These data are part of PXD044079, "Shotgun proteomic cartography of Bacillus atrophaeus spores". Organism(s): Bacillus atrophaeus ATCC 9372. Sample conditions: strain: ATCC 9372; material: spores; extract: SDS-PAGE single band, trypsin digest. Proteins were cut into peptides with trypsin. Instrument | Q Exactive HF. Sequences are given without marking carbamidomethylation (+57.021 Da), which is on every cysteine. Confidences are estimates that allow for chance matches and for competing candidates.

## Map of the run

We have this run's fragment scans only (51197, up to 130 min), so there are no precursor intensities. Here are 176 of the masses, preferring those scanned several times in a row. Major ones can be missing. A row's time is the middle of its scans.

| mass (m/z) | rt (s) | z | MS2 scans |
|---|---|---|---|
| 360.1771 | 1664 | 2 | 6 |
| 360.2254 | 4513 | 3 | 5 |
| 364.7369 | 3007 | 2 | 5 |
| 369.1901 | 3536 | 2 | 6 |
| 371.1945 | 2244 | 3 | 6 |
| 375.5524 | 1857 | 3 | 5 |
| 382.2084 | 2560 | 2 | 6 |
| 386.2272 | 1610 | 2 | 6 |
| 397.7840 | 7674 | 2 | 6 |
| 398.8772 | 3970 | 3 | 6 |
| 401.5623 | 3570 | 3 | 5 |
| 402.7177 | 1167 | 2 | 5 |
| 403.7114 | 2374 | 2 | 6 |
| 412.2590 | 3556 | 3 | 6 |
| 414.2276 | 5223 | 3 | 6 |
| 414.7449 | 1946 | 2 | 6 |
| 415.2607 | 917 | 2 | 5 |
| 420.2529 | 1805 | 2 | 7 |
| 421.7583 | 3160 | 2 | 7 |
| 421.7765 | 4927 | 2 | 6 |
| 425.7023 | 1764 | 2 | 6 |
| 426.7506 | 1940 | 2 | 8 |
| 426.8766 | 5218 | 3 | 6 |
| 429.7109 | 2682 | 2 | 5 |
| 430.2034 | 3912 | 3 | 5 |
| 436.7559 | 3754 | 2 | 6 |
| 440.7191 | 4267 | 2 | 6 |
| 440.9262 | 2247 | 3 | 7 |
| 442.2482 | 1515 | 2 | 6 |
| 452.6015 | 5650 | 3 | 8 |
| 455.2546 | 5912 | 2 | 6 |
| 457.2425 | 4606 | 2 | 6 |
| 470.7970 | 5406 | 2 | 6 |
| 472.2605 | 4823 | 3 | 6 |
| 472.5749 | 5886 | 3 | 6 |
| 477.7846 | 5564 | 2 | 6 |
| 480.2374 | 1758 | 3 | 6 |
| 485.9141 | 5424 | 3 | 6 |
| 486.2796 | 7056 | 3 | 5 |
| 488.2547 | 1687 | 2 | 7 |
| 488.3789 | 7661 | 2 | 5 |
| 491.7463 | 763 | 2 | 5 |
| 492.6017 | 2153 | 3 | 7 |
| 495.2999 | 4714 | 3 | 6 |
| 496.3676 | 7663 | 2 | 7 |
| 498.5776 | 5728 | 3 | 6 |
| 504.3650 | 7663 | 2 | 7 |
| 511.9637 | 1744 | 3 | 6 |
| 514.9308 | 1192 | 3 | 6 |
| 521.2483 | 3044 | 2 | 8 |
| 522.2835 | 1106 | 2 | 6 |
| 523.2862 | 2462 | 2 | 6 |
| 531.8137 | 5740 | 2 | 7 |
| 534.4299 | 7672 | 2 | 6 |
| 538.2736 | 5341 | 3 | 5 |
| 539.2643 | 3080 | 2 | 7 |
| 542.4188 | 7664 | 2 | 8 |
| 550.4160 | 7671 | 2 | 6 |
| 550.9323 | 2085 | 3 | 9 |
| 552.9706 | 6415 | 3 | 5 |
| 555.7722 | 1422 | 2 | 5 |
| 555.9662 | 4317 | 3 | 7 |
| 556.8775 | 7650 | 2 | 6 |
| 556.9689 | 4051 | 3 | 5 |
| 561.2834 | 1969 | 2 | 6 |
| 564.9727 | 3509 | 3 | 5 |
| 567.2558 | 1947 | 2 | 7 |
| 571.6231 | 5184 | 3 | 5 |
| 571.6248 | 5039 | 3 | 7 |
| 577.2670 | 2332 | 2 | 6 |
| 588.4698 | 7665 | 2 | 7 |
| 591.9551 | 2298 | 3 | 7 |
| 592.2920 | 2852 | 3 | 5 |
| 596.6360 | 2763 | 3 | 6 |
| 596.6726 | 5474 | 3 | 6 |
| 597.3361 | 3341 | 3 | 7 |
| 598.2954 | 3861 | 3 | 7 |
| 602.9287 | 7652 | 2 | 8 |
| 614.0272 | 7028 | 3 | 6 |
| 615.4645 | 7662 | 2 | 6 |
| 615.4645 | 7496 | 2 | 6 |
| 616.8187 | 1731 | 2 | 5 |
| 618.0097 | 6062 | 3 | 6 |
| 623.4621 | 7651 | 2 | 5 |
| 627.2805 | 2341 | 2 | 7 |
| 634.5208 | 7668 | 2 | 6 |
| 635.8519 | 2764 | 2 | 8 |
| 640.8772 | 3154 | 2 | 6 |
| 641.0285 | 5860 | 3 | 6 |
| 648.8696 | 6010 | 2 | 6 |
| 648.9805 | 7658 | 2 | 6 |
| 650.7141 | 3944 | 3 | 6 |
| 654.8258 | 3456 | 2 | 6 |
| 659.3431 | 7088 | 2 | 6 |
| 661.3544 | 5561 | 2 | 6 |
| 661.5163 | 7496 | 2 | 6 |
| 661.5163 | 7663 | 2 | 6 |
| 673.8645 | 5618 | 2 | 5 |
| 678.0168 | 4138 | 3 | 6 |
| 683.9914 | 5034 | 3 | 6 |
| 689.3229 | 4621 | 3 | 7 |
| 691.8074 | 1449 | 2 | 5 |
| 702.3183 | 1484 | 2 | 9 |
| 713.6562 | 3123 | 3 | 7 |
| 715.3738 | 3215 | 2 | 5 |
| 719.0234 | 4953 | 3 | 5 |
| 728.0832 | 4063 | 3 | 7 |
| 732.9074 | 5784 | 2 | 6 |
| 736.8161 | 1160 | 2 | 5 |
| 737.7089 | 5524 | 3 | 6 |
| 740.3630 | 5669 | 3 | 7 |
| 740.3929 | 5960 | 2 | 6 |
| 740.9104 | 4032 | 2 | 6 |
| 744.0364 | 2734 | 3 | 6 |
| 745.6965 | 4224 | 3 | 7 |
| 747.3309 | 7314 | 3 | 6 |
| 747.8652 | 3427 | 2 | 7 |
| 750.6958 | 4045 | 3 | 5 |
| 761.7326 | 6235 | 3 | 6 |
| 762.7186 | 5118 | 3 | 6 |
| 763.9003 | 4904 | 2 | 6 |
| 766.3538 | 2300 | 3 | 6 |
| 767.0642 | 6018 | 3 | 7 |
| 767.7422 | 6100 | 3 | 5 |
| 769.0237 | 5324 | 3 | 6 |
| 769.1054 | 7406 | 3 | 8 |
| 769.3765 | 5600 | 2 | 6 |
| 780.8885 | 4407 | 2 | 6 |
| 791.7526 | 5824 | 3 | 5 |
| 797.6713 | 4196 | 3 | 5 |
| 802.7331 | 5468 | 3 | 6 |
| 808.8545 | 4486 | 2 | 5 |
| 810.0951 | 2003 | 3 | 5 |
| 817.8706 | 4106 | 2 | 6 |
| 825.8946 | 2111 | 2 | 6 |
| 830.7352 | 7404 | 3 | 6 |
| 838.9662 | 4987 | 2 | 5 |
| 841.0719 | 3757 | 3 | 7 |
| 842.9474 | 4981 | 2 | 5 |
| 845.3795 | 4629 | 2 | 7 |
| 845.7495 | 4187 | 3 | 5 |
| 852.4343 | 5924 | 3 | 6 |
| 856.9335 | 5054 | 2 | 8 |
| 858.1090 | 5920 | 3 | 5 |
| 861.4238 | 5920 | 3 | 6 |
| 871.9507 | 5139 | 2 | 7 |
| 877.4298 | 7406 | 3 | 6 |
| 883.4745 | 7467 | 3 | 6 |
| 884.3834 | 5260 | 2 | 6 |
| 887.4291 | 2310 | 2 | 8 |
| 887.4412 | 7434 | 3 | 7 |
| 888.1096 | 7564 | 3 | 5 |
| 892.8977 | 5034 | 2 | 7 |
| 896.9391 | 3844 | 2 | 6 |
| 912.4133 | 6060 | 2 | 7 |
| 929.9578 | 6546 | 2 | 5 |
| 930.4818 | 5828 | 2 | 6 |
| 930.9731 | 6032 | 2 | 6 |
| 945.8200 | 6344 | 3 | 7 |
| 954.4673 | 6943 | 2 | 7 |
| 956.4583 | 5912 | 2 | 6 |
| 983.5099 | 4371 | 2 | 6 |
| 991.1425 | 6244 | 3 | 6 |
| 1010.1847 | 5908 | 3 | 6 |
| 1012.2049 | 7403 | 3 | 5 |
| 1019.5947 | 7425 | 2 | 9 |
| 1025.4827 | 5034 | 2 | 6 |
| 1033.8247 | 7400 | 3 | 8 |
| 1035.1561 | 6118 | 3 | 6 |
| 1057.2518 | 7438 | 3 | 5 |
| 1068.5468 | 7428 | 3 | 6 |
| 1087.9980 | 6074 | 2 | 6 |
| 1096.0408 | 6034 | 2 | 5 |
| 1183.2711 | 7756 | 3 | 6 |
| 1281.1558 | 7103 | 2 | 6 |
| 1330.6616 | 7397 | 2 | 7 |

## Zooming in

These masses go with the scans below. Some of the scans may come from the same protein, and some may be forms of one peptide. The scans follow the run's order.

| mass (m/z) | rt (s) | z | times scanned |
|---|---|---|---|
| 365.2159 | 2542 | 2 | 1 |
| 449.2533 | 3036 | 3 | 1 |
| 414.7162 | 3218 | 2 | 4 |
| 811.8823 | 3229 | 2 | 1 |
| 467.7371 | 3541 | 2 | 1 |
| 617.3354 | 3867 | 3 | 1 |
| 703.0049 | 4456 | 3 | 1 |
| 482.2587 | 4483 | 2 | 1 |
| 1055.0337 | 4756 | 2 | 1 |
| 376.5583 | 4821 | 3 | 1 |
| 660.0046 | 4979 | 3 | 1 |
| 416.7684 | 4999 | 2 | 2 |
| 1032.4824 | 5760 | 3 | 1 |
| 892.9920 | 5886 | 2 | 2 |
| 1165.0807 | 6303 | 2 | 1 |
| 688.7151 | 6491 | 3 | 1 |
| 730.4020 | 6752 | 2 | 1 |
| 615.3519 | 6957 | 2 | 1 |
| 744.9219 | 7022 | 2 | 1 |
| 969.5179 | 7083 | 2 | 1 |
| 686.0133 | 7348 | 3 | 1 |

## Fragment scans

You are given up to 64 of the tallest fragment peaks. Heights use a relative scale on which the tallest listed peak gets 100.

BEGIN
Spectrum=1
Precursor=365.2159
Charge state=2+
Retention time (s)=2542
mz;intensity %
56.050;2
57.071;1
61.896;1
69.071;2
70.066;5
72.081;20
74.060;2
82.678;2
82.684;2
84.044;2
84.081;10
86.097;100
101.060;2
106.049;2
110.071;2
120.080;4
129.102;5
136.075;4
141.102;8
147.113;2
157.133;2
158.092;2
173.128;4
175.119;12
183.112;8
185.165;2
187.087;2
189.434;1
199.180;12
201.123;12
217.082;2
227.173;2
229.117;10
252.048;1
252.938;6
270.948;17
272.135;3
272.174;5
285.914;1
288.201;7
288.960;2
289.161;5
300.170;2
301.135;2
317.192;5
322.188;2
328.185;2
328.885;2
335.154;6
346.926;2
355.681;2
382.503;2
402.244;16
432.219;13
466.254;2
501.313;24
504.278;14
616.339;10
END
Ranked matches:
#1 IDLGVGR	medium
Peaks accounted for: y_1 = 175.119 | y_5 = 501.313 | y_6 = 616.339 | b_2 = 229.117 | y_1-NH3 = 158.092 | a_2 = 201.123 | immonium V = 72.081 | immonium L/I = 86.097

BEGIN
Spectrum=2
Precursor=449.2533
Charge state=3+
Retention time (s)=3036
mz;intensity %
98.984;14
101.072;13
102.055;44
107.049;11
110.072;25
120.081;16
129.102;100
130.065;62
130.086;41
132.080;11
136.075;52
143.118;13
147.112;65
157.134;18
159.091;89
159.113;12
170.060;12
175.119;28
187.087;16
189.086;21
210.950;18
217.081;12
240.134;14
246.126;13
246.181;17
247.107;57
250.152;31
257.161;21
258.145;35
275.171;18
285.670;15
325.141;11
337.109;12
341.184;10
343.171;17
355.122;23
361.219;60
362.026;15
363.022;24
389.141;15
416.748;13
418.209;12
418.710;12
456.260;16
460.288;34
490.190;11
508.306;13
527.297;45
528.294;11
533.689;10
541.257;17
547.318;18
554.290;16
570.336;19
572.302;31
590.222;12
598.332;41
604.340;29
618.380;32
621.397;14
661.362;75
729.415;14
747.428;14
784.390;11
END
Ranked matches:
#1 NKLESLGGSVSVR	high
Peaks accounted for: y_1 = 175.119 | y_3 = 361.219 | y_4 = 460.288 | y_5 = 547.318 | y_6 = 604.340 | y_7 = 661.362 | b_5 = 572.302 | y_2-NH3 = 257.161 | b_5-H2O = 554.290 | immonium E = 102.055

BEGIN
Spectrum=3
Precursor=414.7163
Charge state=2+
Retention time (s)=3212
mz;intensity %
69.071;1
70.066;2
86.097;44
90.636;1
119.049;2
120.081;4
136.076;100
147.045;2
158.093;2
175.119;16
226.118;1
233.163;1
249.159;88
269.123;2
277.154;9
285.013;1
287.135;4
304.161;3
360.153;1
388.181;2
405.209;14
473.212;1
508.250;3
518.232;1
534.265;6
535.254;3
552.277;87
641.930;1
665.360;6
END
Ranked matches:
#1 YGGEKFK	very low
Peaks accounted for: y_6 = 665.360 | b_5 = 535.254 | y_2-NH3 = 277.154 | b_5-NH3 = 518.232 | immonium F = 120.081 | immonium Y = 136.076

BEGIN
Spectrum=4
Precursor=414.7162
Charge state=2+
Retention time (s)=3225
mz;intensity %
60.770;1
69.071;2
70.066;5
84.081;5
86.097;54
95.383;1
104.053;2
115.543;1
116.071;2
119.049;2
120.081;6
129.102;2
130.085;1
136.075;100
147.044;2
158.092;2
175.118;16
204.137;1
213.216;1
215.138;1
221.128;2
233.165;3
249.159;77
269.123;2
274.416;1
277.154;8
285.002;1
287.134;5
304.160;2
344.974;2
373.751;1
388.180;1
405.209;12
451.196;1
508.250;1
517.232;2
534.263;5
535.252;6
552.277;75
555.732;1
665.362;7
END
Ranked matches:
#1 YGGEKFK	very low
Peaks accounted for: y_6 = 665.362 | b_5 = 535.252 | y_1-H2O = 129.102 | y_1-NH3 = 130.085 | y_2-NH3 = 277.154 | b_5-H2O = 517.232 | immonium K-NH3 = 84.081 | immonium F = 120.081 | immonium Y = 136.075

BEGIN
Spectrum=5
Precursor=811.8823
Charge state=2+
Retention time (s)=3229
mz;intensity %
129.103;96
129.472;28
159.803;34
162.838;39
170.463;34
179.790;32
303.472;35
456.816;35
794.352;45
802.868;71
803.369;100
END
Ranked matches:
#1 KLFAYTADYEDMR	low
Peaks accounted for: prec-H2O²⁺ = 802.868 | prec-NH3²⁺ = 803.369

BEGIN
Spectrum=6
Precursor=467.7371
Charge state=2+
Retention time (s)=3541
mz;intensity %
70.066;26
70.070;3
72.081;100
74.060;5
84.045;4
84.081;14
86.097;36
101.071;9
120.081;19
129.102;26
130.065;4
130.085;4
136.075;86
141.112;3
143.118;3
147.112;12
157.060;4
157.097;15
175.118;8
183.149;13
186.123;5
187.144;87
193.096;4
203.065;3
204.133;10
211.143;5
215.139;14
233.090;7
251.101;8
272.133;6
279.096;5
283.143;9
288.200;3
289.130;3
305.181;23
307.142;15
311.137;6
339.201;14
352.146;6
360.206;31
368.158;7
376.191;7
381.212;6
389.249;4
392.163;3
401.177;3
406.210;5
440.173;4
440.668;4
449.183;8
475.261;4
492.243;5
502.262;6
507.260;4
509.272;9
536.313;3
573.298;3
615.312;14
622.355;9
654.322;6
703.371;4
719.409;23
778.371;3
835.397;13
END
Ranked matches:
#1 VGYFYTGK	high
Peaks accounted for: y_1 = 147.112 | y_2 = 204.133 | y_3 = 305.181 | y_5 = 615.312 | y_6 = 778.371 | y_7 = 835.397 | b_2 = 157.097 | y_1-NH3 = 130.085 | y_2-H2O = 186.123 | a_2 = 129.102 | internal-GYF = 368.158 | immonium V = 72.081 | immonium T = 74.060 | immonium K-NH3 = 84.081 | immonium F = 120.081 | immonium Y = 136.075
Looks chimeric with: TLPLQYAK/2 at m/z 467.27, with b_2 = 215.139 | y_3 = 381.212 | y_4 = 509.272 | y_5 = 622.355 | y_6 = 719.409

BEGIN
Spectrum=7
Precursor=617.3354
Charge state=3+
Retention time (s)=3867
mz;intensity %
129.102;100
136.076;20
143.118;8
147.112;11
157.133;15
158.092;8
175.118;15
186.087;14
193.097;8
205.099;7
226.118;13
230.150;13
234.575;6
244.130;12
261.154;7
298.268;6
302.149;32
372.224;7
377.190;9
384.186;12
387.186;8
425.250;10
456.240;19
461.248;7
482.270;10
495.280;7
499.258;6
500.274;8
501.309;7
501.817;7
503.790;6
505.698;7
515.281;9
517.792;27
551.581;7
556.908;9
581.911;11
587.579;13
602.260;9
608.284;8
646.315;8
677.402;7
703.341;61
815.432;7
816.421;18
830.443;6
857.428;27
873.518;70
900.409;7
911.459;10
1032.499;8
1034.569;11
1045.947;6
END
Ranked matches:
#1 LKHSQALANALGTDKPW	fairly high
Peaks accounted for: y_1 = 205.099 | y_2 = 302.149 | y_5 = 646.315 | y_6 = 703.341 | y_7 = 816.421 | b_8²⁺ = 425.250 | b_9²⁺ = 482.270 | b_10 = 1034.569 | b_10²⁺ = 517.792 | internal-LGTD = 387.186

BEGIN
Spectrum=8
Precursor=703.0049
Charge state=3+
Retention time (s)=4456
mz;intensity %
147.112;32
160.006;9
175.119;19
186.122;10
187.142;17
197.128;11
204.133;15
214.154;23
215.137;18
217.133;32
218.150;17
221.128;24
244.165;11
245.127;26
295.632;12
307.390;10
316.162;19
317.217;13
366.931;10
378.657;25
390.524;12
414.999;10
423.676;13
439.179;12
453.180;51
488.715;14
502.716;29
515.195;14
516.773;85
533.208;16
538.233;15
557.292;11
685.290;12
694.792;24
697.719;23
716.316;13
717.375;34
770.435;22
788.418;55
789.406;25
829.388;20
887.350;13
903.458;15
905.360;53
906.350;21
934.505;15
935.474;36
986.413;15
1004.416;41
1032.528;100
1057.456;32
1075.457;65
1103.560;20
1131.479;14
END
Ranked matches:
#1 EHEHPSGMVAPFAAEEALGK	high
Peaks accounted for: y_1 = 147.112 | y_2 = 204.133 | y_3 = 317.217 | y_7 = 717.375 | y_8 = 788.418 | y_9 = 935.474 | y_10 = 1032.528 | y_10²⁺ = 516.773 | y_11 = 1103.560 | b_4 = 533.208 | b_8 = 905.360 | b_8²⁺ = 453.180 | b_9 = 1004.416 | b_9²⁺ = 502.716 | b_10 = 1075.457 | b_10²⁺ = 538.233 | y_2-H2O = 186.122 | b_4-H2O = 515.195 | b_7-H2O²⁺ = 378.657 | b_8-H2O = 887.350 | b_9-H2O = 986.413 | b_10-H2O = 1057.456 | internal-PF-CO = 217.133 | internal-PF = 245.127 | internal-APF = 316.162

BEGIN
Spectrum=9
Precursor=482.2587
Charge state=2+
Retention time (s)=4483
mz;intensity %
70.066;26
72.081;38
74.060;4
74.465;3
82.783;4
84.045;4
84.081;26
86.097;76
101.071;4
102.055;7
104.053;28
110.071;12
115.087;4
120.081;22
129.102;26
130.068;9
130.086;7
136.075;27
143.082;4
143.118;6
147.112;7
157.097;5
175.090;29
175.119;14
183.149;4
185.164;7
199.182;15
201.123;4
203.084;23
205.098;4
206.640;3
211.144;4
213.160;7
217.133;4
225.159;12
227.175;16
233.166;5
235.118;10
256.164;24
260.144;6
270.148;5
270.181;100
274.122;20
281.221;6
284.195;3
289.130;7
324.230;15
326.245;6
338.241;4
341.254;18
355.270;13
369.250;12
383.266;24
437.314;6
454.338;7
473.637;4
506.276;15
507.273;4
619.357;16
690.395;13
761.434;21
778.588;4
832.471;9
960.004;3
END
Ranked matches:
#1 MAAAISLMR	high
Peaks accounted for: y_1 = 175.119 | y_4 = 506.276 | y_5 = 619.357 | y_6 = 690.395 | y_7 = 761.434 | y_8 = 832.471 | b_2 = 203.084 | b_3 = 274.122 | y_2-NH3 = 289.130 | a_2 = 175.090 | internal-AAI = 256.164 | immonium L/I = 86.097 | immonium M = 104.053

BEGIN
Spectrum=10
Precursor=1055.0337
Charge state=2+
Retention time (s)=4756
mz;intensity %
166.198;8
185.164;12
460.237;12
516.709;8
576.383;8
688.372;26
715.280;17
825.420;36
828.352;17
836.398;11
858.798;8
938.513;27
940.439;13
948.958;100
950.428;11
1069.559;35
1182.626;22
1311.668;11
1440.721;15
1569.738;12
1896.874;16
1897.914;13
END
Ranked matches:
#1 IVPETEEEIMLHNTAVQR	high
Peaks accounted for: y_6 = 688.372 | y_7 = 825.420 | y_8 = 938.513 | y_9 = 1069.559 | y_10 = 1182.626 | y_11 = 1311.668 | y_12 = 1440.721 | y_13 = 1569.738 | y_16 = 1896.874 | y_16²⁺ = 948.958 | y_16-NH3²⁺ = 940.439 | a_2 = 185.164

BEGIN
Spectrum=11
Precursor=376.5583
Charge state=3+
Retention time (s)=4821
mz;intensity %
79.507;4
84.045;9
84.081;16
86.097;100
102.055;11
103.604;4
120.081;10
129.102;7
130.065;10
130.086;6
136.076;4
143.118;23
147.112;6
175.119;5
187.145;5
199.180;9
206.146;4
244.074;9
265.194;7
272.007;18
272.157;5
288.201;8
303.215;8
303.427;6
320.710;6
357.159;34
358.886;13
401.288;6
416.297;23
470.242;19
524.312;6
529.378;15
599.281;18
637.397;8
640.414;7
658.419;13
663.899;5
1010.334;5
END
Ranked matches:
#1 GAINNELIKR	fairly high
Peaks accounted for: y_1 = 175.119 | y_2 = 303.215 | y_3 = 416.297 | y_4 = 529.378 | y_4²⁺ = 265.194 | y_5 = 658.419 | b_5 = 470.242 | b_6 = 599.281 | y_5-H2O = 640.414 | y_5-H2O²⁺ = 320.710 | immonium E-H2O = 84.045 | immonium K-NH3 = 84.081 | immonium L/I = 86.097 | immonium E = 102.055

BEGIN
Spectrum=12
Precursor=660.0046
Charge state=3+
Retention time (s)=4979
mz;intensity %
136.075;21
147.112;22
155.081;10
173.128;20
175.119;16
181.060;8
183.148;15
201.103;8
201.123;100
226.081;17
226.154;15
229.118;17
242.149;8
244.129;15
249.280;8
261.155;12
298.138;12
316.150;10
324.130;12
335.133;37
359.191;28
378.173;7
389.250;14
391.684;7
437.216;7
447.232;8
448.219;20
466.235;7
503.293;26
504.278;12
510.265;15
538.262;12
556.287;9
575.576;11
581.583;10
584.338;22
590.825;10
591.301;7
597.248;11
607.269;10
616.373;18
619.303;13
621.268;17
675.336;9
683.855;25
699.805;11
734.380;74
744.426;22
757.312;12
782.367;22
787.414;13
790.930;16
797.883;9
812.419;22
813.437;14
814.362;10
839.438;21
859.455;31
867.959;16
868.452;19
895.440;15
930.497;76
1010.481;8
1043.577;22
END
Ranked matches:
#1 ENGPITGEHIADQLNLTR	high
Peaks accounted for: y_1 = 175.119 | y_3 = 389.250 | y_4 = 503.293 | y_5 = 616.373 | y_6 = 744.426 | y_7 = 859.455 | y_8 = 930.497 | y_9 = 1043.577 | y_10²⁺ = 590.825 | y_12²⁺ = 683.855 | y_13²⁺ = 734.380 | y_14²⁺ = 790.930 | y_15²⁺ = 839.438 | y_16²⁺ = 867.959 | y_12-NH3²⁺ = 675.336 | b_2-H2O = 226.081 | internal-GEH = 324.130 | internal-GEHI = 437.216

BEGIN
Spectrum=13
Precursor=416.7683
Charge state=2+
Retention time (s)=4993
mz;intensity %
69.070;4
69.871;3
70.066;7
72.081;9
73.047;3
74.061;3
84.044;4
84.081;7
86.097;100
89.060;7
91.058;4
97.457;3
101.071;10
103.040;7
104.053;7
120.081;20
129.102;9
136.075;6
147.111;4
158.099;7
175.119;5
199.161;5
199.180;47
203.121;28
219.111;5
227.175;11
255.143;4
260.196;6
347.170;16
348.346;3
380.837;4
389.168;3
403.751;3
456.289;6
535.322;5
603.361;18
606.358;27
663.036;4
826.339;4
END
Ranked matches:
#1 LIAFQLK	fairly high
Peaks accounted for: y_1 = 147.111 | y_2 = 260.196 | y_4 = 535.322 | y_5 = 606.358 | b_2 = 227.175 | y_1-H2O = 129.102 | a_2 = 199.180 | internal-AF = 219.111 | internal-AFQ = 347.170 | immonium Q-NH3 = 84.044 | immonium K-NH3 = 84.081 | immonium L/I = 86.097 | immonium Q = 101.071 | immonium F = 120.081

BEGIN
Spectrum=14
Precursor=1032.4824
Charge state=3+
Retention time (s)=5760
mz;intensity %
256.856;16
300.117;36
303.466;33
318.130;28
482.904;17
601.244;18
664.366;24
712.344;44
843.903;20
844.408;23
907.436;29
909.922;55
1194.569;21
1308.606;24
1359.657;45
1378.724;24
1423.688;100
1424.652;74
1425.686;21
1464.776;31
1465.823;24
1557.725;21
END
Ranked matches: unassigned

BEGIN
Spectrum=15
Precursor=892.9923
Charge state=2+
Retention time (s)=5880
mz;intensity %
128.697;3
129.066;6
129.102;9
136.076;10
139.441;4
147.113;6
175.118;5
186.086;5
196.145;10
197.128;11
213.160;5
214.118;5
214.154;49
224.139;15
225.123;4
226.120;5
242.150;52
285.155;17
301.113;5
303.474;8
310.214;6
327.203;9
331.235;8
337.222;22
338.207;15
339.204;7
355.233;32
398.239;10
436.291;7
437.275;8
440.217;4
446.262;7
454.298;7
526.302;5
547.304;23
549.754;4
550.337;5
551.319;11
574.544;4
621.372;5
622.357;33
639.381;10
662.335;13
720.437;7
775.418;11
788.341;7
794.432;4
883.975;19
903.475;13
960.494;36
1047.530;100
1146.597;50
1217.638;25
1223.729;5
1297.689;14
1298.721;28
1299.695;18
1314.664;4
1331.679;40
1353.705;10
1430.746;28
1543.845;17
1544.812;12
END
Ranked matches:
#1 QIIVNAVSGGAIDTDALK	high
Peaks accounted for: y_1 = 147.113 | y_3 = 331.235 | y_4 = 446.262 | y_5 = 547.304 | y_6 = 662.335 | y_7 = 775.418 | y_9 = 903.475 | y_10 = 960.494 | y_11 = 1047.530 | y_12 = 1146.597 | y_13 = 1217.638 | y_14 = 1331.679 | y_15 = 1430.746 | y_16 = 1543.845 | b_2 = 242.150 | b_3 = 355.233 | b_4 = 454.298 | b_6 = 639.381 | y_1-H2O = 129.102 | y_14-NH3 = 1314.664 | b_2-H2O = 224.139 | b_2-NH3 = 225.123 | b_3-H2O = 337.222 | b_3-NH3 = 338.207 | b_4-H2O = 436.291 | b_4-NH3 = 437.275 | b_5-H2O = 550.337 | b_5-NH3 = 551.319 | b_6-H2O = 621.372 | b_6-NH3 = 622.357 | b_7-H2O = 720.437 | a_2 = 214.154 | prec-H2O²⁺ = 883.975 | internal-GA = 129.066 | internal-NA = 186.086 | internal-IV = 213.160 | internal-VN = 214.118 | internal-VNA = 285.155 | internal-IVN = 327.203 | internal-IVNA = 398.239

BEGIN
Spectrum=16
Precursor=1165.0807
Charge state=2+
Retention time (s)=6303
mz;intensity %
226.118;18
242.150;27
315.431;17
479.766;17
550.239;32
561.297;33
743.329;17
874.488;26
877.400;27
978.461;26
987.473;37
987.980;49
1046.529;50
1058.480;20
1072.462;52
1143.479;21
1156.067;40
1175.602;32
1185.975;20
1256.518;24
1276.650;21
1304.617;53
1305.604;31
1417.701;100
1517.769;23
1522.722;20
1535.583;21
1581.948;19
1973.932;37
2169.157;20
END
Ranked matches:
#1 QLNPGSDTVIEEGDTLVISGER	fairly high
Peaks accounted for: y_5 = 561.297 | y_8 = 874.488 | y_10 = 1046.529 | y_11 = 1175.602 | y_12 = 1304.617 | y_13 = 1417.701 | y_19 = 1973.932 | y_19²⁺ = 987.473 | b_2 = 242.150 | y_19-H2O²⁺ = 978.461 | prec-H2O²⁺ = 1156.067 | y_19²⁺ M+1 = 987.980

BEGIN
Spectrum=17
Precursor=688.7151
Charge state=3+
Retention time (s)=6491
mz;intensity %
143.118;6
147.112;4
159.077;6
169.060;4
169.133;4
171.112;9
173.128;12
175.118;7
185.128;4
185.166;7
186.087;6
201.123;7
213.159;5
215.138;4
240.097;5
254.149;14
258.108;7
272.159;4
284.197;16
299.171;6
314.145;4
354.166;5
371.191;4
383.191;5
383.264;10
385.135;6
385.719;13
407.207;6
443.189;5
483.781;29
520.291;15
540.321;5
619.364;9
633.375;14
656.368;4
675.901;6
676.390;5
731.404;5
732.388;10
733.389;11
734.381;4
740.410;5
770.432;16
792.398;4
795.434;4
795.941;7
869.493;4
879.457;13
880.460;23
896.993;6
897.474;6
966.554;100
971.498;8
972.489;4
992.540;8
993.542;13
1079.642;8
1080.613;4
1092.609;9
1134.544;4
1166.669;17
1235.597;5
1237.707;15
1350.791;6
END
Ranked matches:
#1 ASIGQQELASIPVHIIMTR	high
Peaks accounted for: y_1 = 175.118 | y_3 = 407.207 | y_4 = 520.291 | y_5 = 633.375 | y_6 = 770.432 | y_6²⁺ = 385.719 | y_7 = 869.493 | y_8 = 966.554 | y_8²⁺ = 483.781 | y_9 = 1079.642 | y_9²⁺ = 540.321 | y_10 = 1166.669 | y_11 = 1237.707 | y_11²⁺ = 619.364 | y_12 = 1350.791 | y_12²⁺ = 675.901 | y_13²⁺ = 740.410 | y_16²⁺ = 896.993 | b_2 = 159.077 | b_3 = 272.159 | y_13-H2O²⁺ = 731.404 | y_14-H2O²⁺ = 795.434 | y_14-NH3²⁺ = 795.941 | b_3-H2O = 254.149 | b_9-H2O = 880.460 | internal-SI-CO = 173.128 | internal-LA = 185.128 | internal-GQ = 186.087 | internal-SI = 201.123 | internal-QE-H2O = 240.097 | internal-QE = 258.108 | internal-IGQ = 299.171 | internal-GQQ = 314.145 | internal-QEL = 371.191 | internal-GQQE = 443.189
Looks chimeric with: AVIVIFGATGDLAK/2 at m/z 687.90, with y_1 = 147.112 | b_2 = 171.112 | b_3 = 284.197 | b_4 = 383.264 | y_8 = 732.388 | y_9 = 879.457 | y_10 = 992.540

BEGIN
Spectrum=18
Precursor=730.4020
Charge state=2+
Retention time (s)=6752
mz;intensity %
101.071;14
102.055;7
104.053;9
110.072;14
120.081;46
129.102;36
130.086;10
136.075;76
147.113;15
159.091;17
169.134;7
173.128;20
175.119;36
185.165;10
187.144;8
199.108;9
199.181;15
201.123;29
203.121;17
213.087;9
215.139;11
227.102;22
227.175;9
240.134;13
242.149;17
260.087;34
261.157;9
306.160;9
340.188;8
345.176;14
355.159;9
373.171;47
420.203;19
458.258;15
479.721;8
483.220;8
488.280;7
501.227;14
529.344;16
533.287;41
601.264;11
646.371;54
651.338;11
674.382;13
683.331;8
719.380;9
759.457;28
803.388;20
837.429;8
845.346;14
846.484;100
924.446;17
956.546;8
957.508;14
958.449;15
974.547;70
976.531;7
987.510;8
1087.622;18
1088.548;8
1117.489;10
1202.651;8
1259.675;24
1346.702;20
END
Ranked matches:
#1 ISGDLQSIILNMR	high
Peaks accounted for: y_1 = 175.119 | y_2 = 306.160 | y_3 = 420.203 | y_4 = 533.287 | y_5 = 646.371 | y_6 = 759.457 | y_7 = 846.484 | y_8 = 974.547 | y_9 = 1087.622 | y_10 = 1202.651 | y_11 = 1259.675 | y_12 = 1346.702 | b_2 = 201.123 | b_4 = 373.171 | y_8-H2O = 956.546 | y_8-NH3 = 957.508 | b_3-H2O = 240.134 | b_4-H2O = 355.159 | b_7-H2O = 683.331 | a_2 = 173.128 | a_4 = 345.176 | internal-II-CO = 199.181 | internal-II = 227.175 | internal-LQ = 242.149 | internal-SGD = 260.087 | immonium Q = 101.071 | immonium M = 104.053

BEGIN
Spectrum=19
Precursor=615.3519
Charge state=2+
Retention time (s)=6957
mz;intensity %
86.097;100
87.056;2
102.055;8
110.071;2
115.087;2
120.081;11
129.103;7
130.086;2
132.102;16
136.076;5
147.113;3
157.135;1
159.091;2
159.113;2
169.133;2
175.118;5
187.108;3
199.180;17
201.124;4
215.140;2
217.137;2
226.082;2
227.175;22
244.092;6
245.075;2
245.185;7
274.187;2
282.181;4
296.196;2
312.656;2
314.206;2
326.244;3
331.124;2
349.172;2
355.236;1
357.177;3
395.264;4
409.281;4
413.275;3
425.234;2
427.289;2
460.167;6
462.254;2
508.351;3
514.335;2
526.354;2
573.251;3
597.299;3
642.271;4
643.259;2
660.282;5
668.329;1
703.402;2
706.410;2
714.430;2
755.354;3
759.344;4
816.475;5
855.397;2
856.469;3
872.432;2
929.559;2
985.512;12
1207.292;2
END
Ranked matches:
#1 ILVSLSENEII	high
Peaks accounted for: y_1 = 132.102 | y_2 = 245.185 | b_2 = 227.175 | b_3 = 326.244 | b_4 = 413.275 | b_5 = 526.354 | b_8 = 856.469 | b_9 = 985.512 | b_4-H2O = 395.264 | b_5-H2O = 508.351 | a_2 = 199.180 | internal-VS-CO = 159.113 | internal-VS = 187.108 | internal-SL = 201.124 | internal-EN-H2O = 226.082 | internal-EN = 244.092 | internal-SEN = 331.124 | internal-NEI = 357.177 | internal-SENE = 460.167 | immonium L/I = 86.097 | immonium N = 87.056 | immonium E = 102.055

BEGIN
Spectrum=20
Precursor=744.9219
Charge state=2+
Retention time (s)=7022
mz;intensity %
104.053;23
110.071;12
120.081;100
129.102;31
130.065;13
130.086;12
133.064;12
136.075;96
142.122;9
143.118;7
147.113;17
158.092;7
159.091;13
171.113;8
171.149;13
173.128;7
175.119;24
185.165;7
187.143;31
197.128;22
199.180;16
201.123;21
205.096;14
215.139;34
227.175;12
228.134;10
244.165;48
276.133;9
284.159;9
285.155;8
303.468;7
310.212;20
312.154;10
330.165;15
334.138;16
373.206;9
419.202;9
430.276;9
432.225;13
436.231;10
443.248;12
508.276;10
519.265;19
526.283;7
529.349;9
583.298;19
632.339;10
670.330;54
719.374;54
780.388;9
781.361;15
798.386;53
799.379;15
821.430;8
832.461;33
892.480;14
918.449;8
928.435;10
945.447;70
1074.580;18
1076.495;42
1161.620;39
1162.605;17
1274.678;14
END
Ranked matches:
#1 LTLSELISLSGMPK	high
Peaks accounted for: y_1 = 147.113 | y_2 = 244.165 | y_4 = 432.225 | y_5 = 519.265 | y_6 = 632.339 | y_7 = 719.374 | y_8 = 832.461 | y_10 = 1074.580 | y_11 = 1161.620 | y_12 = 1274.678 | b_2 = 215.139 | y_1-H2O = 129.102 | y_1-NH3 = 130.086 | b_2-H2O = 197.128 | b_3-H2O = 310.212 | b_5-H2O = 526.283 | a_2 = 187.143 | internal-LSE-H2O = 312.154 | internal-LSE = 330.165 | internal-LSEL = 443.248 | immonium M = 104.053
Looks chimeric with: FGEMSTLNNYMFQSFNFR/3 at m/z 745.00, with y_1 = 175.119 | b_2 = 205.096 | b_3 = 334.138 | y_3 = 436.231 | y_4 = 583.298 | y_5 = 670.330 | y_6 = 798.386 | y_8 = 1076.495

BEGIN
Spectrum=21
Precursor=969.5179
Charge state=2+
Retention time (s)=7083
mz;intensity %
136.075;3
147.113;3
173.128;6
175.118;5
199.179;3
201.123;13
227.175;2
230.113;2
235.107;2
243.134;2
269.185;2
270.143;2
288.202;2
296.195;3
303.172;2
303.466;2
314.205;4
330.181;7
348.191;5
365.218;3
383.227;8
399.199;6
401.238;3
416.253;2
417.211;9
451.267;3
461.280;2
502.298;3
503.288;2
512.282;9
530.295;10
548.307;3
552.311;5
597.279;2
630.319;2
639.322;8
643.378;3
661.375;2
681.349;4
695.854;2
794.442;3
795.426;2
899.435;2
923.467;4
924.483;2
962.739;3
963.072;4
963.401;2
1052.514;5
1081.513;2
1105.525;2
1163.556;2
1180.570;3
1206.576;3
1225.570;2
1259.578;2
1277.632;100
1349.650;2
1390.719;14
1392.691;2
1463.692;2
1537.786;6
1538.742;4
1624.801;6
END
Ranked matches:
#1 SILSFLPQEEIETYIR	high
Peaks accounted for: y_1 = 175.118 | y_2 = 288.202 | y_3 = 451.267 | y_4 = 552.311 | y_5 = 681.349 | y_6 = 794.442 | y_7 = 923.467 | y_8 = 1052.514 | y_9 = 1180.570 | y_10 = 1277.632 | y_10²⁺ = 639.322 | y_11 = 1390.719 | y_11²⁺ = 695.854 | y_12 = 1537.786 | y_13 = 1624.801 | b_2 = 201.123 | b_3 = 314.205 | b_4 = 401.238 | b_5 = 548.307 | y_9-NH3 = 1163.556 | y_10-H2O²⁺ = 630.319 | b_3-H2O = 296.195 | b_4-H2O = 383.227 | b_5-H2O = 530.295 | b_6-H2O = 643.378 | a_2 = 173.128 | internal-IL-CO = 199.179 | internal-IL = 227.175 | internal-SF = 235.107 | internal-EI = 243.134 | internal-LSF-H2O = 330.181 | internal-LSF = 348.191 | immonium Y = 136.075

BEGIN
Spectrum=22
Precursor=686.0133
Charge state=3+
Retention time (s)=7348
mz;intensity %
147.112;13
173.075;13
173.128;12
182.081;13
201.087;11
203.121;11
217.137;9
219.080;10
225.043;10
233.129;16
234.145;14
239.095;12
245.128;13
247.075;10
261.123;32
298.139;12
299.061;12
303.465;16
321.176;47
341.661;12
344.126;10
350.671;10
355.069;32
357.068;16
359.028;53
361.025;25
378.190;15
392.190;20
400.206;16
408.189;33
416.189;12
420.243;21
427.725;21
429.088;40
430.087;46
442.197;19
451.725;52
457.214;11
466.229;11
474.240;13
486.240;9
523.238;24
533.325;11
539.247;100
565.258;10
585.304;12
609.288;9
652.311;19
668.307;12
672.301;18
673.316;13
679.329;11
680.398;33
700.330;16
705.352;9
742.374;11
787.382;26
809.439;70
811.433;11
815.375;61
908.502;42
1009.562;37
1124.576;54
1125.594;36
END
Ranked matches:
#1 MVDIKDMVDTVEFLVSSK	high
Peaks accounted for: y_1 = 147.112 | y_2 = 234.145 | y_3 = 321.176 | y_4 = 420.243 | y_5 = 533.325 | y_6 = 680.398 | y_7 = 809.439 | y_8 = 908.502 | y_9 = 1009.562 | y_10 = 1124.576 | b_7-H2O = 815.375 | b_7-H2O²⁺ = 408.189 | a_2 = 203.121 | internal-KDMV = 474.240

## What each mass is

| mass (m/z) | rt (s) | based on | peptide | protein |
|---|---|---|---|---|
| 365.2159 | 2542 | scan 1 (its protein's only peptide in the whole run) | IDLGVGR (uncertain) | Monooxygenase (A0ABM5M4G0), if the peptide is right (rests on one peptide) |
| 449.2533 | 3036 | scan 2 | NKLESLGGSVSVR | Chemotaxis protein CheA (A0ABM5LWA0) |
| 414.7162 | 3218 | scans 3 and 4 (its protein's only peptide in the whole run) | YGGEKFK (only a guess) | dnaG, if the peptide is right (rests on one peptide) |
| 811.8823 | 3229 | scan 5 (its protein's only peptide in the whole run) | KLFAYTADYEDMR (only a guess) | Glycosyltransferase (A0ABM5M2C8), if the peptide is right (rests on one peptide) |
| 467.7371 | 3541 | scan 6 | VGYFYTGK | Negative regulator of gluconeogenesis (A0ABM5LYV5) |
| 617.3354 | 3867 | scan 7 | LKHSQALANALGTDKPW | YkhA (A0ABN3Z8I7) |
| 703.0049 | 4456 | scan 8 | EHEHPSGMVAPFAAEEALGK | Sporulation killing factor biosynthesis and export (A0ABM5M3Y6) |
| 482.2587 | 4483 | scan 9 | MAAAISLMR | Sporulation killing factor biosynthesis and export (A0ABM5M3Y6) |
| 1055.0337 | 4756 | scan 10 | IVPETEEEIMLHNTAVQR | YkhA (A0ABN3Z8I7) |
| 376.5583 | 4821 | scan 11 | GAINNELIKR | Fe-S oxidoreductase (A0ABN3ZD83) |
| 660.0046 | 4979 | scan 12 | ENGPITGEHIADQLNLTR | Negative regulator of gluconeogenesis (A0ABM5LYV5) |
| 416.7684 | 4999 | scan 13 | LIAFQLK | Sporulation killing factor biosynthesis and export (A0ABM5M3Y6) |
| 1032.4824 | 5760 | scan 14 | unlabelled | - |
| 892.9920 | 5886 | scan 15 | QIIVNAVSGGAIDTDALK | Enoyl-(Acyl carrier protein) reductase (A0ABN3Z9M9) |
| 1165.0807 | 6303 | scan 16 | QLNPGSDTVIEEGDTLVISGER | YrvC (A0ABM5LZA9) |
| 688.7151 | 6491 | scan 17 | ASIGQQELASIPVHIIMTR | Negative regulator of gluconeogenesis (A0ABM5LYV5) |
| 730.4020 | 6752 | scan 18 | ISGDLQSIILNMR | Chemotaxis protein CheA (A0ABM5LWA0) |
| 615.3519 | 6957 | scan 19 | ILVSLSENEII | Negative regulator of gluconeogenesis (A0ABM5LYV5) |
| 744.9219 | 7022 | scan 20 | LTLSELISLSGMPK | IclR family transcriptional regulator (A0ABM5M4G8) |
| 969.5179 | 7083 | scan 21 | SILSFLPQEEIETYIR | IclR family transcriptional regulator (A0ABM5M4G8) |
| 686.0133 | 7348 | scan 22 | MVDIKDMVDTVEFLVSSK | Enoyl-(Acyl carrier protein) reductase (A0ABN3Z9M9) |

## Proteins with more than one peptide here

- Scans 2 and 18: 2 peptides of Chemotaxis protein CheA (BATR1942_06015, A0ABM5LWA0). These scans cover residues 341-353 and 511-523 of its 672 residues.
- Scans 6, 12, 17 and 19: 4 peptides of Negative regulator of gluconeogenesis (BATR1942_10930, A0ABM5LYV5). These scans cover residues 20-37, 59-66, 133-151 and 203-213 of its 213 residues.
- Scans 7 and 10: 2 peptides of YkhA (BATR1942_04200, A0ABN3Z8I7). These scans cover residues 131-148 and 156-172 of its 172 residues.
- Scans 8, 9 and 13: 3 peptides of Sporulation killing factor biosynthesis and export (BATR1942_19585, A0ABM5M3Y6). These scans cover residues 86-94 and 141-167 of its 171 residues.
- Scans 15 and 22: 2 peptides of Enoyl-(Acyl carrier protein) reductase (BATR1942_01895, A0ABN3Z9M9). These scans cover residues 176-193 and 214-231 of its 250 residues.
- Scans 20 and 21: 2 peptides of IclR family transcriptional regulator (BATR1942_20765, A0ABM5M4G8). These scans cover residues 24-37 and 141-156 of its 255 residues.